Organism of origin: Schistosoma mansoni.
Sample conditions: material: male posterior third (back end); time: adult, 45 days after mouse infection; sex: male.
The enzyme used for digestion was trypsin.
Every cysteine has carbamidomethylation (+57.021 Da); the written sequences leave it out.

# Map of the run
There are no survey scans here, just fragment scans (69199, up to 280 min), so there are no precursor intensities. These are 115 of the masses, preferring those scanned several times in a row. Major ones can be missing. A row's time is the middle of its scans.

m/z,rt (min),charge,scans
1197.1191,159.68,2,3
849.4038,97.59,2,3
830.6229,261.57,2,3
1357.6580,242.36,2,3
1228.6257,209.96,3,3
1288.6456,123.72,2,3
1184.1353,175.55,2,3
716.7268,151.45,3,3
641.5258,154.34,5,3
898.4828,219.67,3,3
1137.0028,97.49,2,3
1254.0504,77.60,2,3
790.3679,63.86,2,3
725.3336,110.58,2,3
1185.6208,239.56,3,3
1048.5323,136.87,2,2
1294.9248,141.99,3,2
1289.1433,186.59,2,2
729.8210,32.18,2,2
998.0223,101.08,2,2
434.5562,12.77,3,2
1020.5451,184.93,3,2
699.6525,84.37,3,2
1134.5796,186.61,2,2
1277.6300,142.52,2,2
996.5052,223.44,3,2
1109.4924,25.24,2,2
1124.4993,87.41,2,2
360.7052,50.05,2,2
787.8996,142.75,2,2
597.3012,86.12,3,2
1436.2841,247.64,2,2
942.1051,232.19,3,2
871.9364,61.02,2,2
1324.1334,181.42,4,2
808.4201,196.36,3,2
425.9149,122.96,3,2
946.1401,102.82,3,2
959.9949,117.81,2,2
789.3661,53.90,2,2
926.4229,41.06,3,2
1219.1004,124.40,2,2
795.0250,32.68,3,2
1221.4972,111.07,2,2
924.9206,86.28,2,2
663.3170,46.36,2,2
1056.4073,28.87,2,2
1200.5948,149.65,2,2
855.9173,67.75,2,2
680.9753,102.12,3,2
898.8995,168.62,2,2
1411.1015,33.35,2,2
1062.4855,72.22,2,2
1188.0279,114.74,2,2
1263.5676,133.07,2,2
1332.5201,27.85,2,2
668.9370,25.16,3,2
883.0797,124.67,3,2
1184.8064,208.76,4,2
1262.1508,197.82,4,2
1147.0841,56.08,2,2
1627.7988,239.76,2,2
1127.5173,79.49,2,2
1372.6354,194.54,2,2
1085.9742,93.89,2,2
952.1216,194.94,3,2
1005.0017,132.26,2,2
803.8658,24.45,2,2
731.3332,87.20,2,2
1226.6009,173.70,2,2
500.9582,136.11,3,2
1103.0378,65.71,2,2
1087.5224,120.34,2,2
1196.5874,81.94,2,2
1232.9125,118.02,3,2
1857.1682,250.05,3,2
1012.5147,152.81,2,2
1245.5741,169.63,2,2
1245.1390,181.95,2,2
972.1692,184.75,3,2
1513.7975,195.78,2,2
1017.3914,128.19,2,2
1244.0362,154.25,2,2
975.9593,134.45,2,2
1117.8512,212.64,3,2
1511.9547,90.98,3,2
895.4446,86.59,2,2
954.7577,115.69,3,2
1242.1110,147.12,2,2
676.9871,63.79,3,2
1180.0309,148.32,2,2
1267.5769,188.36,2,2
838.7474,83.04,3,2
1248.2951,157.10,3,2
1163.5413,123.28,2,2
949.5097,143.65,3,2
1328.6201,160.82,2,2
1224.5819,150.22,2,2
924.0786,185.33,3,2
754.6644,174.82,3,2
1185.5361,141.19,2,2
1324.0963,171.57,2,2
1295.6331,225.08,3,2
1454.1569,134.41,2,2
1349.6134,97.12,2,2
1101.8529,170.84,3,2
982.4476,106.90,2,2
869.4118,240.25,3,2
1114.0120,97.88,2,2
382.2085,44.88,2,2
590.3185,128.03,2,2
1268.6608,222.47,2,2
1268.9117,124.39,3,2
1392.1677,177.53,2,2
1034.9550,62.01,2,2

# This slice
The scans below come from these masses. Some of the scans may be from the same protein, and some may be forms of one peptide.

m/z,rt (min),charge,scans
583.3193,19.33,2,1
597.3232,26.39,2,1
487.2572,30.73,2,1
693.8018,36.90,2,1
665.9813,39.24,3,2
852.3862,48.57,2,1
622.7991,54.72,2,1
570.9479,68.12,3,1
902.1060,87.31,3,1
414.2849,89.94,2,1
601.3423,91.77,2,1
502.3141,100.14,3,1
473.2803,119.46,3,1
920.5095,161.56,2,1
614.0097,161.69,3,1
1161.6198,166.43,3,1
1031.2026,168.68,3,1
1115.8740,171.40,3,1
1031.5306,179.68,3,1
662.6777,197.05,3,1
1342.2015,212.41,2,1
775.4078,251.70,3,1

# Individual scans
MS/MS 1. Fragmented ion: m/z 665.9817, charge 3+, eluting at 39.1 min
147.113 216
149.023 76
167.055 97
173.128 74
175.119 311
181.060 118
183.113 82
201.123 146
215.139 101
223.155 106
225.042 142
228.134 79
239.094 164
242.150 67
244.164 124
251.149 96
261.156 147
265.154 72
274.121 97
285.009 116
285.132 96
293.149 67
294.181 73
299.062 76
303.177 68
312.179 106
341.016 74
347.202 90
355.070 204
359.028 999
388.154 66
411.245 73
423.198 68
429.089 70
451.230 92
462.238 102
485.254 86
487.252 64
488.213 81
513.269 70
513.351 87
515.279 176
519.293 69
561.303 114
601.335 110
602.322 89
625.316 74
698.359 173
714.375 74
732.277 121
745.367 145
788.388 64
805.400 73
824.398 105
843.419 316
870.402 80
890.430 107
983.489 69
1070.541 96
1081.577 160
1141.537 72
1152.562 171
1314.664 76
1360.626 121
Interpreted peaks:
y1	175.12
y6	698.36
y5	561.30
y4	462.24
y3	347.20
y8	870.40
Peptide call: SGLNSLHM[+15.9949]AAQGDHVDTAR, probability 0.90

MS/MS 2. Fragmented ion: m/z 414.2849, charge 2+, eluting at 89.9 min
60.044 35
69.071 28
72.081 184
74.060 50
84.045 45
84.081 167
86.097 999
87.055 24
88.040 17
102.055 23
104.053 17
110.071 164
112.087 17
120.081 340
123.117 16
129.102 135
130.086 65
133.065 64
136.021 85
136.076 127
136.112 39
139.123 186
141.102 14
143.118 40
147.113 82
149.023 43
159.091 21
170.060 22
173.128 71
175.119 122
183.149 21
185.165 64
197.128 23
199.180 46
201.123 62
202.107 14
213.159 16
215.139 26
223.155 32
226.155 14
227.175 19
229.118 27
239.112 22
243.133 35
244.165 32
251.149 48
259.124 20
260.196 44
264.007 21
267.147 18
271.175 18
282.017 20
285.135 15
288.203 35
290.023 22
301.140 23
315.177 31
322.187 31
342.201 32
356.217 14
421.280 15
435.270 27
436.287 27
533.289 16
Interpreted peaks:
Imm-L/I	86.10
Imm-V	72.08
Imm-K-NH3	84.08
y1-H2O	129.10
y1	147.11
y1-NH3	130.09
a2	185.17
Imm-E-H2O	84.05
y2	260.20
b3	342.20
Imm-E	102.06
b2	213.16
int(ELL)	356.22
Peptide call: IVELLLK, probability 0.85

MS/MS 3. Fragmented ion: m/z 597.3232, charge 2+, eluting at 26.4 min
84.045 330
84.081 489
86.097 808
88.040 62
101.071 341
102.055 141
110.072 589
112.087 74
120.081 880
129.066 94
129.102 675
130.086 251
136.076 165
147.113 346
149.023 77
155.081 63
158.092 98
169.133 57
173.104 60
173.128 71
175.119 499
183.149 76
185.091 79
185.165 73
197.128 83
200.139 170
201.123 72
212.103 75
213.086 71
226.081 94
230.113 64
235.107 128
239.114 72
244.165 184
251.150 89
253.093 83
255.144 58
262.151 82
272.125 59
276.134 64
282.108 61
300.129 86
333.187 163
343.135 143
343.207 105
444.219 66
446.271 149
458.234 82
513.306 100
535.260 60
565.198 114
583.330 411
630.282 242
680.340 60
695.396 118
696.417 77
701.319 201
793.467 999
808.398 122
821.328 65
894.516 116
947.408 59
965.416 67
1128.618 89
Interpreted peaks:
y7	793.47
Imm-L/I	86.10
Imm-H	110.07
y1	175.12
y5	583.33
Imm-Q	101.07
Imm-Q-NH3	84.05
y3	333.19
y4	446.27
y8	894.52
y1-NH3	158.09
b3	300.13
y2	262.15
b9-NH3^2	458.23
y6	696.42
Imm-R-NH3	112.09
Peptide call: GNQTPLHIASR, probability 0.99

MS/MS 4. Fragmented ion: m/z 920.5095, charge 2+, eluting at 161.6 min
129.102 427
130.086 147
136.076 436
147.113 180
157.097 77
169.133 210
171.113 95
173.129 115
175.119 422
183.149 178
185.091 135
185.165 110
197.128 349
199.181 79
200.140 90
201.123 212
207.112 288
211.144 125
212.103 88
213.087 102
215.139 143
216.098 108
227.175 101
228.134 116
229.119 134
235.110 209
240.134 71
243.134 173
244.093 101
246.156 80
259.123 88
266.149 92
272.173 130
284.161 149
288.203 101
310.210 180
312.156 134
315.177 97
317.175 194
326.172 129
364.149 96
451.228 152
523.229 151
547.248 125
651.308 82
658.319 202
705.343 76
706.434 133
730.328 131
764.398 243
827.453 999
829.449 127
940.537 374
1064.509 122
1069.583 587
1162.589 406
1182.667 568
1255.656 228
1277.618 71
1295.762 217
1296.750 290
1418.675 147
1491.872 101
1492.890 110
Interpreted peaks:
y7	827.45
y9	1069.58
y10	1182.67
y1	175.12
y8	940.54
y11	1295.76
int(SPV)	284.16
y2	288.20
y13	1491.87
int(SPV-H2O)	266.15
Peptide call: FNSPVLLEIPHFASLR, probability 0.98

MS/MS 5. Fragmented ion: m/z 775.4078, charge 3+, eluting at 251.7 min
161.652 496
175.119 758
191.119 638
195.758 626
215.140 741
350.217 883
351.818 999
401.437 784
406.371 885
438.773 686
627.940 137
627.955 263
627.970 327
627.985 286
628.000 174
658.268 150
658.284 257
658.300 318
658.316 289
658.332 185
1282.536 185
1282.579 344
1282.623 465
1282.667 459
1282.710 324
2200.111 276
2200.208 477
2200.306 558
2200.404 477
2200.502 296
Interpreted peaks: -
Peptide call: unknown

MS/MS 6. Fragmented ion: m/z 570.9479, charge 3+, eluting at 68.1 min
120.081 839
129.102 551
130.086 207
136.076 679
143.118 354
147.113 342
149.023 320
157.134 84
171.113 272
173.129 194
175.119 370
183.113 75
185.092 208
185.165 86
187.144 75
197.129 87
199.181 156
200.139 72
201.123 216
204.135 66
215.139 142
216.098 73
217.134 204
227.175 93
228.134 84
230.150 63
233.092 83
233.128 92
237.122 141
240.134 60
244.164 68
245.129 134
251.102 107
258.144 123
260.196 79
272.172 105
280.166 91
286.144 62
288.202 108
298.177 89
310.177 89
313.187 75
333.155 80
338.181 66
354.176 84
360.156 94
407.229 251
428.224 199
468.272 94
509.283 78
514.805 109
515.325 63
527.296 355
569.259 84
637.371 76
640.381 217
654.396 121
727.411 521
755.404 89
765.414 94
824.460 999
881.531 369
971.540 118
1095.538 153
Interpreted peaks:
Imm-F	120.08
Imm-Y	136.08
y1-H2O	129.10
y1	147.11
y3	407.23
y1-NH3	130.09
y9	1095.54
b3	258.14
int(PFD)	360.16
y6	765.41
y2	310.18
b4-H2O	354.18
a3	230.15
b3-H2O	240.13
Peptide call: SGINPFDSQETKPYK, probability 0.90

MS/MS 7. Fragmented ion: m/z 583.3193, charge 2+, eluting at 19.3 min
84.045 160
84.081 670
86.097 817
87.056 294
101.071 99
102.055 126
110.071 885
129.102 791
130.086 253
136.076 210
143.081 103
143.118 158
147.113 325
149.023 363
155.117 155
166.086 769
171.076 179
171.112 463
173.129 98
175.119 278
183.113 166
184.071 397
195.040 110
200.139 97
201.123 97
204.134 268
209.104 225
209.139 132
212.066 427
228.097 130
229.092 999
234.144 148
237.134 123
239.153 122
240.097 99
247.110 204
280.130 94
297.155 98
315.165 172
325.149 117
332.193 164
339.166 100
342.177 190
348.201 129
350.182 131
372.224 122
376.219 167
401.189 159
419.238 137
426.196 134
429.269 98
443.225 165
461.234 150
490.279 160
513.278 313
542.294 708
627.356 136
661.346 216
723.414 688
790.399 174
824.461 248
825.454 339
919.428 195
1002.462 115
Interpreted peaks:
b2	229.09
Imm-H	110.07
Imm-L/I	86.10
y1-H2O	129.10
y7	723.41
Imm-K-NH3	84.08
b2-NH3	212.07
y1	147.11
y5	513.28
a1	87.06
y1-NH3	130.09
y8	824.46
b3	342.18
y4	376.22
b4	443.23
int(PLHAA)	490.28
y2	234.14
int(PLHA)	419.24
b4-NH3	426.20
int(PLH)	348.20
b3-NH3	325.15
Peptide call: NNITPLHAASK, probability 0.99

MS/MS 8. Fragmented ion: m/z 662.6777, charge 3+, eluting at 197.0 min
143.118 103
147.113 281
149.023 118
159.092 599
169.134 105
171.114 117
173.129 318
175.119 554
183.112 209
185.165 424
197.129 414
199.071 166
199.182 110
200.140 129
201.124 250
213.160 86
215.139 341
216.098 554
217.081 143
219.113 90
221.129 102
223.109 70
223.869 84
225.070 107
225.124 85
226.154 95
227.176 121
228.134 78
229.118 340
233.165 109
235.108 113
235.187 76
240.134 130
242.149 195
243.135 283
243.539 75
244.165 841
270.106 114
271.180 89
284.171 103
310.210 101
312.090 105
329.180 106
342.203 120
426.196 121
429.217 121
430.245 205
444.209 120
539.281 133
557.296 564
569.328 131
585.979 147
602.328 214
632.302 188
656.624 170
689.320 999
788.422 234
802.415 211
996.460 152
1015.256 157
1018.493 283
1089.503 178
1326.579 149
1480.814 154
Interpreted peaks:
y6	689.32
y2	244.17
Imm-W	159.09
b5	557.30
b2	216.10
int(EI-CO)	215.14
int(ID)	229.12
y9	1018.49
int(EI)	243.14
y1	147.11
int(ID-CO)	201.12
y7	802.42
y3	430.25
int(QI)	242.15
y5	632.30
y10	1089.50
b2-NH3	199.07
int(SE)	217.08
b5-H2O	539.28
int(QV-CO)	200.14
int(LL)	227.18
b4-H2O	426.20
b4	444.21
int(IDL)	342.20
int(VA)	171.11
int(LL-CO)	199.18
b3	329.18
int(VA-CO)	143.12
y2-H2O	226.15
int(EI-H2O)	225.12
int(QV)	228.13
Peptide call: SQIDLLQVASEIGSDWPK, probability 0.99

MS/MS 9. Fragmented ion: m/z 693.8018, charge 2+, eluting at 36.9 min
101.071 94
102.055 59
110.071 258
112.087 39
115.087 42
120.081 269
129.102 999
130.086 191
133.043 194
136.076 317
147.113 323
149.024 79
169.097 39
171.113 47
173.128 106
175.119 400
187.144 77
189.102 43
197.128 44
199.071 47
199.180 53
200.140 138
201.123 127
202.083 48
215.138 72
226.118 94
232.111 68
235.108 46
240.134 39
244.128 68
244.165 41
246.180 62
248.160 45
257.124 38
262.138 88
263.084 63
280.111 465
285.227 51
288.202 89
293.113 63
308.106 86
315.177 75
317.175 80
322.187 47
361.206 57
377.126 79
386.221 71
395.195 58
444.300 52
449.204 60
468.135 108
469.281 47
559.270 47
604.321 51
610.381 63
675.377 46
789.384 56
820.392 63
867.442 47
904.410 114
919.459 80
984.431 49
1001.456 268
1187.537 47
Interpreted peaks:
y1-H2O	129.10
a2	280.11
y1	147.11
Imm-F	120.08
a1	133.04
y1-NH3	130.09
b3	468.14
y2	262.14
b2	308.11
y8	919.46
y2-H2O	244.13
y7	820.39
y3	361.21
y5	604.32
Peptide call: CFCVTDDKVDK, probability 0.99

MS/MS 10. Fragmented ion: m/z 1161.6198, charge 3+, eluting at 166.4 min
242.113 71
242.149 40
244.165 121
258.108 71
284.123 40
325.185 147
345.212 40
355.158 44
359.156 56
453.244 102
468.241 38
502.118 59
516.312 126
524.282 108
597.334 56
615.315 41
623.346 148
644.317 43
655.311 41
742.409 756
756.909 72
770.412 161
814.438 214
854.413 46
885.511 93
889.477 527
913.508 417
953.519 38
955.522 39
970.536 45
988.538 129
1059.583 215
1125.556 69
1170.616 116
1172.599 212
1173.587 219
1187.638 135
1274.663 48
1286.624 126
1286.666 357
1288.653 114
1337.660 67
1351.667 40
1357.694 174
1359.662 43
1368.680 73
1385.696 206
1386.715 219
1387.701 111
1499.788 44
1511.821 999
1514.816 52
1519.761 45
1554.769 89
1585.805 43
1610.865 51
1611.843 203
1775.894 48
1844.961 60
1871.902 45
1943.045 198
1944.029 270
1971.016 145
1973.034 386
Interpreted peaks:
y14	1511.82
y7	742.41
y8	889.48
b8	913.51
y10	1059.58
b7	814.44
b11	1172.60
b14	1385.70
a14	1357.69
int(PQVQAV)	623.35
int(VPQ)	325.19
y11	1187.64
y9	988.54
b13	1286.62
y5	516.31
y11-NH3	1170.62
int(PQVQA)	524.28
int(PQVQ)	453.24
a8	885.51
b14-NH3	1368.68
int(QE)	258.11
int(VGSD)	359.16
y15	1610.87
b9	970.54
int(PEGA)	355.16
b16	1585.81
b12^2	615.32
int(LQ)	242.15
int(PEG)	284.12
int(PEGAL)	468.24
Peptide call: IRQESSLVGSDGGVLSSTVVPQVQAVFPEGALQK, probability 0.90

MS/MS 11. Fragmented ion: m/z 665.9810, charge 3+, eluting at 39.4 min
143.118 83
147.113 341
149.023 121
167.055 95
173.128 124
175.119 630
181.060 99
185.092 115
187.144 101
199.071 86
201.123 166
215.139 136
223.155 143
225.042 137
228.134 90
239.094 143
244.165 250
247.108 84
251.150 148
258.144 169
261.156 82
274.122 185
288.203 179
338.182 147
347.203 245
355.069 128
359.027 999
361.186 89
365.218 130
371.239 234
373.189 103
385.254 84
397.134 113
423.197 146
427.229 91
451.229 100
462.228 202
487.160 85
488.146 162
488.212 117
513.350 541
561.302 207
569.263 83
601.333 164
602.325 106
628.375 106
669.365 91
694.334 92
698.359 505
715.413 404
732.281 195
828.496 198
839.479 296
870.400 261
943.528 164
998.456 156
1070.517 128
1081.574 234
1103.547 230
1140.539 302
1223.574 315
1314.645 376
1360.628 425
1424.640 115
The same precursor as scan 1 and at about the same time. Recurring here: that scan's y1, y3, y4, y5, y6 and y8.
Interpreted peaks:
y1	175.12
y6	698.36
y13-CH4SO	1360.63
y12-CH4SO	1223.57
y11	1140.54
y8	870.40
y3	347.20
y5	561.30
y4	462.23
b3	258.14
b10	998.46
int(SLH)	338.18
y13	1424.64
Peptide call: SGLNSLHM[+15.9949]AAQGDHVDTAR, probability 0.99

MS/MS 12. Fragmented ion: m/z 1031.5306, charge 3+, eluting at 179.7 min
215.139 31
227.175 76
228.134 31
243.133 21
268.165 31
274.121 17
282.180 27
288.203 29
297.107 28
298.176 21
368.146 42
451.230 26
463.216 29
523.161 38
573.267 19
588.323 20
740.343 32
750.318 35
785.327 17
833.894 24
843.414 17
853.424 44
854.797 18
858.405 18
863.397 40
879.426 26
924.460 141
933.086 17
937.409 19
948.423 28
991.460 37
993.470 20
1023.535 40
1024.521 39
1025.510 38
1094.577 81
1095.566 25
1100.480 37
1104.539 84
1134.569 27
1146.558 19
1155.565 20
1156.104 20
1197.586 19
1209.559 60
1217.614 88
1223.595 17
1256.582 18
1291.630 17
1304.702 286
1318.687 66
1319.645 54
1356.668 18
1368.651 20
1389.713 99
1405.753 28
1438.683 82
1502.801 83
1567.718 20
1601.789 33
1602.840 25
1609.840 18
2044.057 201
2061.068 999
Interpreted peaks:
y12	1304.70
y8	924.46
y10	1094.58
b2	227.18
y7	853.42
y9	1023.54
y6	740.34
int(PGL)	268.17
y13	1405.75
int(PLA)	282.18
y22-NH3^2	1146.56
y15	1609.84
Peptide call: LLLSNGANPGLTTDDGFTPLAVALQQGHDR at M+1, probability 0.55 / LLLSN[+0.9840]GANPGLTTDDGFTPLAVALQQGHDR, probability 0.30
Either deamidation, or the instrument picked a heavier isotope.

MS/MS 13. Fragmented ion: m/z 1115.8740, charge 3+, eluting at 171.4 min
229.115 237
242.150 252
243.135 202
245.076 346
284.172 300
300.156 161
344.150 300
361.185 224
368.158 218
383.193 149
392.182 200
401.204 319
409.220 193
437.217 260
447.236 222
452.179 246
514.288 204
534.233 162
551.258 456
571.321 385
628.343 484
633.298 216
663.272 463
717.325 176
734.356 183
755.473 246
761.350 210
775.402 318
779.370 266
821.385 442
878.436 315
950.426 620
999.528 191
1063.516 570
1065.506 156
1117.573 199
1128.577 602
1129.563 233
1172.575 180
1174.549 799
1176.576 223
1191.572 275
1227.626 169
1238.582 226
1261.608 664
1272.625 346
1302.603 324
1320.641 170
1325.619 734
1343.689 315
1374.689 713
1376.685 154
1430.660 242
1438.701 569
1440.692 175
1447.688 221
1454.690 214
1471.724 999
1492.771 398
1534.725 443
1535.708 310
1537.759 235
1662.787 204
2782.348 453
Interpreted peaks:
b13	1471.72
y10-NH3	1174.55
y8	950.43
b10	1128.58
y9	1063.52
y13	1534.73
y7	821.39
int(ED)	245.08
y11-NH3	1302.60
b4	401.20
y2	284.17
y10	1191.57
int(LQ)	242.15
b7	755.47
y12-NH3	1430.66
y3	447.24
y12	1447.69
y5	633.30
b13-NH3	1454.69
b5	514.29
y14	1662.79
int(LE)	243.14
b9	999.53
y6	734.36
y6-NH3	717.33
b3	300.16
b4-H2O	383.19
Peptide call: IADTLKLEDEVEDVLQSQQQLESTADYHK, probability 0.90

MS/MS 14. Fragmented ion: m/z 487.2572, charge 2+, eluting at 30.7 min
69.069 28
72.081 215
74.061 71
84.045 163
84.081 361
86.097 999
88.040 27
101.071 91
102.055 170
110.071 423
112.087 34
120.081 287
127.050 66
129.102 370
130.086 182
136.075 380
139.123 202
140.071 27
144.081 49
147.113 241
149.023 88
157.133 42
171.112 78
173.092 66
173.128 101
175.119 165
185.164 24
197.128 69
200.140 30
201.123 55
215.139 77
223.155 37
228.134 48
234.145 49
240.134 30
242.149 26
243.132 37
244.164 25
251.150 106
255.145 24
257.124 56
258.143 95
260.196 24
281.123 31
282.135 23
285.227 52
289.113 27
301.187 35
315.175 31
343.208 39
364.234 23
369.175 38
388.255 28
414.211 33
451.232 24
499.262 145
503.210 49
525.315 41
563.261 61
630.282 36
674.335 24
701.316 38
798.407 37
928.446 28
Interpreted peaks:
Imm-L/I	86.10
Imm-H	110.07
Imm-Y	136.08
y1-H2O	129.10
Imm-K-NH3	84.08
y1	147.11
y1-NH3	130.09
Imm-Q-NH3	84.05
y2-NH3	258.14
Imm-Q	101.07
y4	525.32
b7^2	414.21
y3	388.26
Imm-D	88.04
int(IHL)	364.23
Peptide call: GDYIHLQK, probability 0.90

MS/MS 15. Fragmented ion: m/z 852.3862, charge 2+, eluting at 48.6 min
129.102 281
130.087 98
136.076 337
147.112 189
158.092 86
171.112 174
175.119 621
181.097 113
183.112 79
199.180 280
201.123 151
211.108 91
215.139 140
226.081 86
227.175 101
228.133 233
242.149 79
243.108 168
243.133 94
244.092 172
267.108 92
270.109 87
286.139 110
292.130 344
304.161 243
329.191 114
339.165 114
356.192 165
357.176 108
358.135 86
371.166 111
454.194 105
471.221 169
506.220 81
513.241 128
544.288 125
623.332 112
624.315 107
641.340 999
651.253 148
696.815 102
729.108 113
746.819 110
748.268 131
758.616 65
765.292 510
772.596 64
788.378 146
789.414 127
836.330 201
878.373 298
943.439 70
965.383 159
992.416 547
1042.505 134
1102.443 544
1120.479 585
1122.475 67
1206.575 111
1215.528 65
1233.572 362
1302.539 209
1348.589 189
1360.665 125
Interpreted peaks:
y1	175.12
y9	1120.48
y8	992.42
y6	765.29
y10	1233.57
y7	878.37
b2	228.13
y11	1348.59
b4	471.22
b3	356.19
y5	651.25
y6-NH3	748.27
b3-NH3	339.17
int(QDI)	357.18
b4-NH3	454.19
b2-NH3	211.11
y1-NH3	158.09
int(NQD)	358.14
Peptide call: LNQDIQNINSNCDR, probability 0.90

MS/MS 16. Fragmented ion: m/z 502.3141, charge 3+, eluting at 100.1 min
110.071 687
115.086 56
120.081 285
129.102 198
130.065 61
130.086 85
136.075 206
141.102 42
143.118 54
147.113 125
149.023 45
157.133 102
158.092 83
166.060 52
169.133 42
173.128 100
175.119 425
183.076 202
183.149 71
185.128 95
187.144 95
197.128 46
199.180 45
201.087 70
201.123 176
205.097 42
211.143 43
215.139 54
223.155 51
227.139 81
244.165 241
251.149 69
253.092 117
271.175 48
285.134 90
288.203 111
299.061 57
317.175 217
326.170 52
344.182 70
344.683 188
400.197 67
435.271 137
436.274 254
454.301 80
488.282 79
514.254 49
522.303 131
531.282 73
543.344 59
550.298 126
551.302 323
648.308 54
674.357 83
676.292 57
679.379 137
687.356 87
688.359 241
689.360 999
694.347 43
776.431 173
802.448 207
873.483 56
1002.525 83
Interpreted peaks:
Imm-H	110.07
Imm-F	120.08
y2	244.17
y1-H2O	129.10
y1	147.11
b2	285.13
y1-NH3	130.09
y2-NH3	227.14
y4	454.30
Peptide call: FHKPITLTIPLPK, probability 0.90

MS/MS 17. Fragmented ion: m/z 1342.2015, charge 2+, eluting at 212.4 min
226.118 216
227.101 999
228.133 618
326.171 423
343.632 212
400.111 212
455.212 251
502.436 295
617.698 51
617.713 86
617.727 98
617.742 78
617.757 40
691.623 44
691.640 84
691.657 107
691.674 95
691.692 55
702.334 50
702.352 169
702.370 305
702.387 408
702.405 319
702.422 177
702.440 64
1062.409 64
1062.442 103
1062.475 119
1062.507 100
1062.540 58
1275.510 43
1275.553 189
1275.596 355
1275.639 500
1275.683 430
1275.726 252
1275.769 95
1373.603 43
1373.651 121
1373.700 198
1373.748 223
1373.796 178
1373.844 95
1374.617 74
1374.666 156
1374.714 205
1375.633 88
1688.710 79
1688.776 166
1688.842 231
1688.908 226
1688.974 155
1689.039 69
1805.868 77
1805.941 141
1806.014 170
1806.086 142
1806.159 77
Interpreted peaks:
b2	228.13
y6	702.39
y12	1373.70
y19-NH3^2	1062.54
Peptide call: LNLSDPEVESLLVACILDNTIQAR, probability 0.60

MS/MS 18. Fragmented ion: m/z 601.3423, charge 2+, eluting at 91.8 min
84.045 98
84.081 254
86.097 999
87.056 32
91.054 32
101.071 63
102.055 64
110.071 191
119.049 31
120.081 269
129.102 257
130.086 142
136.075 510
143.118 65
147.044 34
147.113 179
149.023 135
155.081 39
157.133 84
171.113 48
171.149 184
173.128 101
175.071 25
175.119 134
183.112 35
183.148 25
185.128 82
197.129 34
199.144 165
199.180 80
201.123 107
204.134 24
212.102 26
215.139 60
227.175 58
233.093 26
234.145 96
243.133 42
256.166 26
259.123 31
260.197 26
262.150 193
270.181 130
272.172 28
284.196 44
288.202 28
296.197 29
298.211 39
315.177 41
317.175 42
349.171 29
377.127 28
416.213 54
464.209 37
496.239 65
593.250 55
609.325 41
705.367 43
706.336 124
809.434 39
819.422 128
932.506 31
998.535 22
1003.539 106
Interpreted peaks:
Imm-L/I	86.10
y2	262.15
a2	171.15
b2	199.14
y1	175.12
b3	270.18
y7	819.42
y6	706.34
y9	1003.54
Imm-E-H2O	84.05
Imm-E	102.06
y5	593.25
int(VAL)	284.20
int(ALL)	298.21
y4	464.21
y8	932.51
Peptide call: VVALLLESDSR, probability 0.99

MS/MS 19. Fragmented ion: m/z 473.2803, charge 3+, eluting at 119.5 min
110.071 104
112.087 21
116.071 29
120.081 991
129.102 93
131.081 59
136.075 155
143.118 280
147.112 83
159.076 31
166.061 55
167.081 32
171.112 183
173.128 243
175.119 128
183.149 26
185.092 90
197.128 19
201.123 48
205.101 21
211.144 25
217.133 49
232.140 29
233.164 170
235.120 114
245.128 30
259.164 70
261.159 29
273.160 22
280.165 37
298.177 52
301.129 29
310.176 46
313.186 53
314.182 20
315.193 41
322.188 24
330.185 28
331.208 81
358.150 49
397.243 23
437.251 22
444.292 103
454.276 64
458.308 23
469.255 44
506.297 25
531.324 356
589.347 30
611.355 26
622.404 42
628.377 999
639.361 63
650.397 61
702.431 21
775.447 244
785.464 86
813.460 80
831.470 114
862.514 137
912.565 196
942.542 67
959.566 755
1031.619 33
Interpreted peaks:
y8	912.57
y1	175.12
Imm-H	110.07
a2	131.08
b2	159.08
y5	589.35
y4	458.31
Imm-R-NH3	112.09
y6	702.43
Peptide call: SAIPHPLIMGIIR, probability 0.90

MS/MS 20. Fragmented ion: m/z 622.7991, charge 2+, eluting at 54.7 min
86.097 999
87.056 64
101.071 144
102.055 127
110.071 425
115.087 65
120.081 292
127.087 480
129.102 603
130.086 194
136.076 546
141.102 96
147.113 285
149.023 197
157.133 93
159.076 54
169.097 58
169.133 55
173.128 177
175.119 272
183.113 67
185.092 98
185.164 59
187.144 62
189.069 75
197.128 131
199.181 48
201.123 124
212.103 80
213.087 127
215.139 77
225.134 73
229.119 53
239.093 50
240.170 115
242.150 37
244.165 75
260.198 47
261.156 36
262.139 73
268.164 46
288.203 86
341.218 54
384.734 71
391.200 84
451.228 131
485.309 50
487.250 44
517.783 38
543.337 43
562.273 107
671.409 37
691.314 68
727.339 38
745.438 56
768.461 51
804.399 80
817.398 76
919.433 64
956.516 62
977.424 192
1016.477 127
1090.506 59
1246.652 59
Interpreted peaks:
Imm-L/I	86.10
Imm-Y	136.08
Imm-H	110.07
y1	175.12
y8	1016.48
Imm-E	102.06
a2	201.12
y4	562.27
y6	804.40
y5	691.31
y7	919.43
b2	229.12
Peptide call: LDPDLEHYSR, probability 0.99

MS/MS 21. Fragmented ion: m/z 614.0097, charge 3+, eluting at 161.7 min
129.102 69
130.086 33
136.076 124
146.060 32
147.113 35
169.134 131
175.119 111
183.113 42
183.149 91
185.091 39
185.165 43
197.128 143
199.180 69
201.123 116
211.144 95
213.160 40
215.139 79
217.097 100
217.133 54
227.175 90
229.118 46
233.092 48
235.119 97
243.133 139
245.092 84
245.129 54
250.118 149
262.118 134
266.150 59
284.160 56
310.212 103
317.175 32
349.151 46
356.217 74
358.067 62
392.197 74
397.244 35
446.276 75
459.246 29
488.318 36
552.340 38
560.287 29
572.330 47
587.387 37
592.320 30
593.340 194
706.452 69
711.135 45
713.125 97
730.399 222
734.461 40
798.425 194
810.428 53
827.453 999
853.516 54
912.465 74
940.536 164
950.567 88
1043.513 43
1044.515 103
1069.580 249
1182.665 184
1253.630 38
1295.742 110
Same neutral mass as scan 4, in a different charge state and at about the same time. Recurring here: scan 4's y1, y7, y8, y9, y10 and y11.
Interpreted peaks:
y7	827.45
y9	1069.58
y6	730.40
y5	593.34
y10	1182.67
y8	940.54
int(PV)	197.13
int(LE)	243.13
b2	262.12
int(PV-CO)	169.13
int(SL)	201.12
y1	175.12
y11	1295.74
int(PVL)	310.21
int(PH)	235.12
int(IP)	211.14
int(IP-CO)	183.15
int(LL)	227.18
b2-NH3	245.09
int(LE-CO)	215.14
y4	446.28
int(LLE)	356.22
int(LL-CO)	199.18
int(SPV-H2O)	266.15
int(SPV)	284.16
y7-NH3	810.43
b3	349.15
int(VL-CO)	185.17
int(SL-H2O)	183.11
int(VL)	213.16
int(SP)	185.09
int(PVLLE)	552.34
int(SPVL)	397.24
Peptide call: FNSPVLLEIPHFASLR, probability 0.99

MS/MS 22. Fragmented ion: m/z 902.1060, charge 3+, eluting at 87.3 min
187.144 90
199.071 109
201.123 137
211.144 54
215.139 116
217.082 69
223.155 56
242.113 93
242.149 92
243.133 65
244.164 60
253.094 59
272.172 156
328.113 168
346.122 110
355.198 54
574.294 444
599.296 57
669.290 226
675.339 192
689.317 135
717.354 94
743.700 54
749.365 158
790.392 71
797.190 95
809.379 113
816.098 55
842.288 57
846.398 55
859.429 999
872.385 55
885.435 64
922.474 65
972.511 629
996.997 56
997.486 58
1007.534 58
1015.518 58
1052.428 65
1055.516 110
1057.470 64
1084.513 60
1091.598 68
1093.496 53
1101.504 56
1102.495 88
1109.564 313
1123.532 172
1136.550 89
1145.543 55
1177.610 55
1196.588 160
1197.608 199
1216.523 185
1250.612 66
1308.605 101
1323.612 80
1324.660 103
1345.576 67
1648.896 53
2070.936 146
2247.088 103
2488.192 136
Interpreted peaks:
y8	859.43
y9	972.51
y5	574.29
y10	1109.56
int(ESE-H2O)	328.11
y11	1196.59
y2	272.17
y6	689.32
b2	215.14
int(ESE)	346.12
int(ES-H2O)	199.07
y12	1324.66
int(LQ)	242.15
a2	187.14
int(ES)	217.08
int(HD)	253.09
y18^2	997.00
int(PI)	211.14
Peptide call: ITPM[+15.9949]HDESEPILQSHLGLDSQSPR at M+1, probability 0.65 / ITP[+15.9949]MHDESEPILQSHLGLDSQSPR at M+1, probability 0.20
The peaks do not settle the modification site.

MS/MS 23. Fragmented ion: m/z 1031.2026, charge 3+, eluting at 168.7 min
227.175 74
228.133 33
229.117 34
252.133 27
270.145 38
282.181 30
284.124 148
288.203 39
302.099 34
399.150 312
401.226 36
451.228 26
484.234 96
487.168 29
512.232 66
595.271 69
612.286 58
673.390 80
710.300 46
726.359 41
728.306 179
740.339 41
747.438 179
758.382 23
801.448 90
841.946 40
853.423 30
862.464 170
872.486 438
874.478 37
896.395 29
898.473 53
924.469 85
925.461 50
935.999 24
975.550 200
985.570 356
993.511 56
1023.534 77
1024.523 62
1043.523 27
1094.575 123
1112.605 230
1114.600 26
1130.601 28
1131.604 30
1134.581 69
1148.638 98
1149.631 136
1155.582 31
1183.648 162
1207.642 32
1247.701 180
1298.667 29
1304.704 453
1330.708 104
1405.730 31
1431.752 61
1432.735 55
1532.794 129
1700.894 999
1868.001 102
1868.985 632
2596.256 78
Interpreted peaks:
y12	1304.70
b9-H2O	862.46
y10	1094.58
y4	484.23
y8	924.47
y9	1023.53
b2	227.18
y5	612.29
y6	740.34
y11	1207.64
y13	1405.73
y7	853.42
Peptide call: LLLSNGANPGLTTDDGFTPLAVALQQGHDR, probability 0.90

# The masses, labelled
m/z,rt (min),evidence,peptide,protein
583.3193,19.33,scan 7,NNITPLHAASK,"Putative ankyrin 2,3/unc44 (A0A3Q0KP19)"
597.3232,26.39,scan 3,GNQTPLHIASR,"Putative ankyrin 2,3/unc44 (A0A3Q0KP19)"
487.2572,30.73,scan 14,GDYIHLQK,COP9 signalosome complex subunit 2 (G4V8G0)
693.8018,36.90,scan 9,CFCVTDDKVDK,"Putative ankyrin 2,3/unc44 (A0A3Q0KP19)"
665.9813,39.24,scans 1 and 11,SGLNSLHM[+15.9949]AAQGDHVDTAR,"Putative ankyrin 2,3/unc44 (A0A3Q0KP19)"
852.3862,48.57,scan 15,LNQDIQNINSNCDR,Complex I-49kD (A0A5K4FC41)
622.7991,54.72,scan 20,LDPDLEHYSR,Complex I-49kD (A0A5K4FC41)
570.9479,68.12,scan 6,SGINPFDSQETKPYK,COP9 signalosome complex subunit 2 (G4V8G0)
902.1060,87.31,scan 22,ITPM[+15.9949]HDESEPILQSHLGLDSQSPR at M+1 (site uncertain),"Putative ankyrin 2,3/unc44 (A0A3Q0KP19)"
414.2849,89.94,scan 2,IVELLLK,"Putative ankyrin 2,3/unc44 (A0A3Q0KP19)"
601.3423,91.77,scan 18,VVALLLESDSR,"Putative ankyrin 2,3/unc44 (A0A3Q0KP19)"
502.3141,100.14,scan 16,FHKPITLTIPLPK,"Putative ankyrin 2,3/unc44 (A0A3Q0KP19)"
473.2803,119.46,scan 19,SAIPHPLIMGIIR,COP9 signalosome complex subunit 2 (G4V8G0)
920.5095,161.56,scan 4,FNSPVLLEIPHFASLR,"Putative ankyrin 2,3/unc44 (A0A3Q0KP19)"
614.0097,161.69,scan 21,FNSPVLLEIPHFASLR,"Putative ankyrin 2,3/unc44 (A0A3Q0KP19)"
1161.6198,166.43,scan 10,IRQESSLVGSDGGVLSSTVVPQVQAVFPEGALQK,"Putative ankyrin 2,3/unc44 (A0A3Q0KP19)"
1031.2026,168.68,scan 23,LLLSNGANPGLTTDDGFTPLAVALQQGHDR,"Putative ankyrin 2,3/unc44 (A0A3Q0KP19)"
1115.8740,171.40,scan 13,IADTLKLEDEVEDVLQSQQQLESTADYHK,"Putative ankyrin 2,3/unc44 (A0A3Q0KP19)"
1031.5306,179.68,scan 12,LLLSNGANPGLTTDDGFTPLAVALQQGHDR at M+1 (uncertain),"Putative ankyrin 2,3/unc44 (A0A3Q0KP19)"
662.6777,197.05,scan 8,SQIDLLQVASEIGSDWPK,"Putative ankyrin 2,3/unc44 (A0A3Q0KP19)"
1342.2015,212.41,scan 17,LNLSDPEVESLLVACILDNTIQAR (uncertain),"COP9 signalosome complex subunit 2 (G4V8G0), if the peptide is right"
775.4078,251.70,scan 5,unknown,-

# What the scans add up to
- Scans 1, 2, 3, 4, 7, 8, 9, 10, 11, 12, 13, 16, 18, 21, 22 and 23: 13 peptides of Putative ankyrin 2,3/unc44 (A0A3Q0KP19). These scans cover residues 142-182, 251-261, 317-335, 399-405, 482-492, 1120-1135, 1204-1237, 1276-1288, 1398-1408, 1603-1620, 1813-1836 and 1941-1969 of its 2201 residues.
- Scans 6, 14 and 19: 3 peptides of COP9 signalosome complex subunit 2 (G4V8G0). These scans cover residues 162-169, 225-237 and 288-302 of its 445 residues. Scan 17 may belong here too.
- Scans 15 and 20: 2 peptides of Complex I-49kD (A0A5K4FC41). These scans cover residues 47-60 and 140-149 of its 232 residues.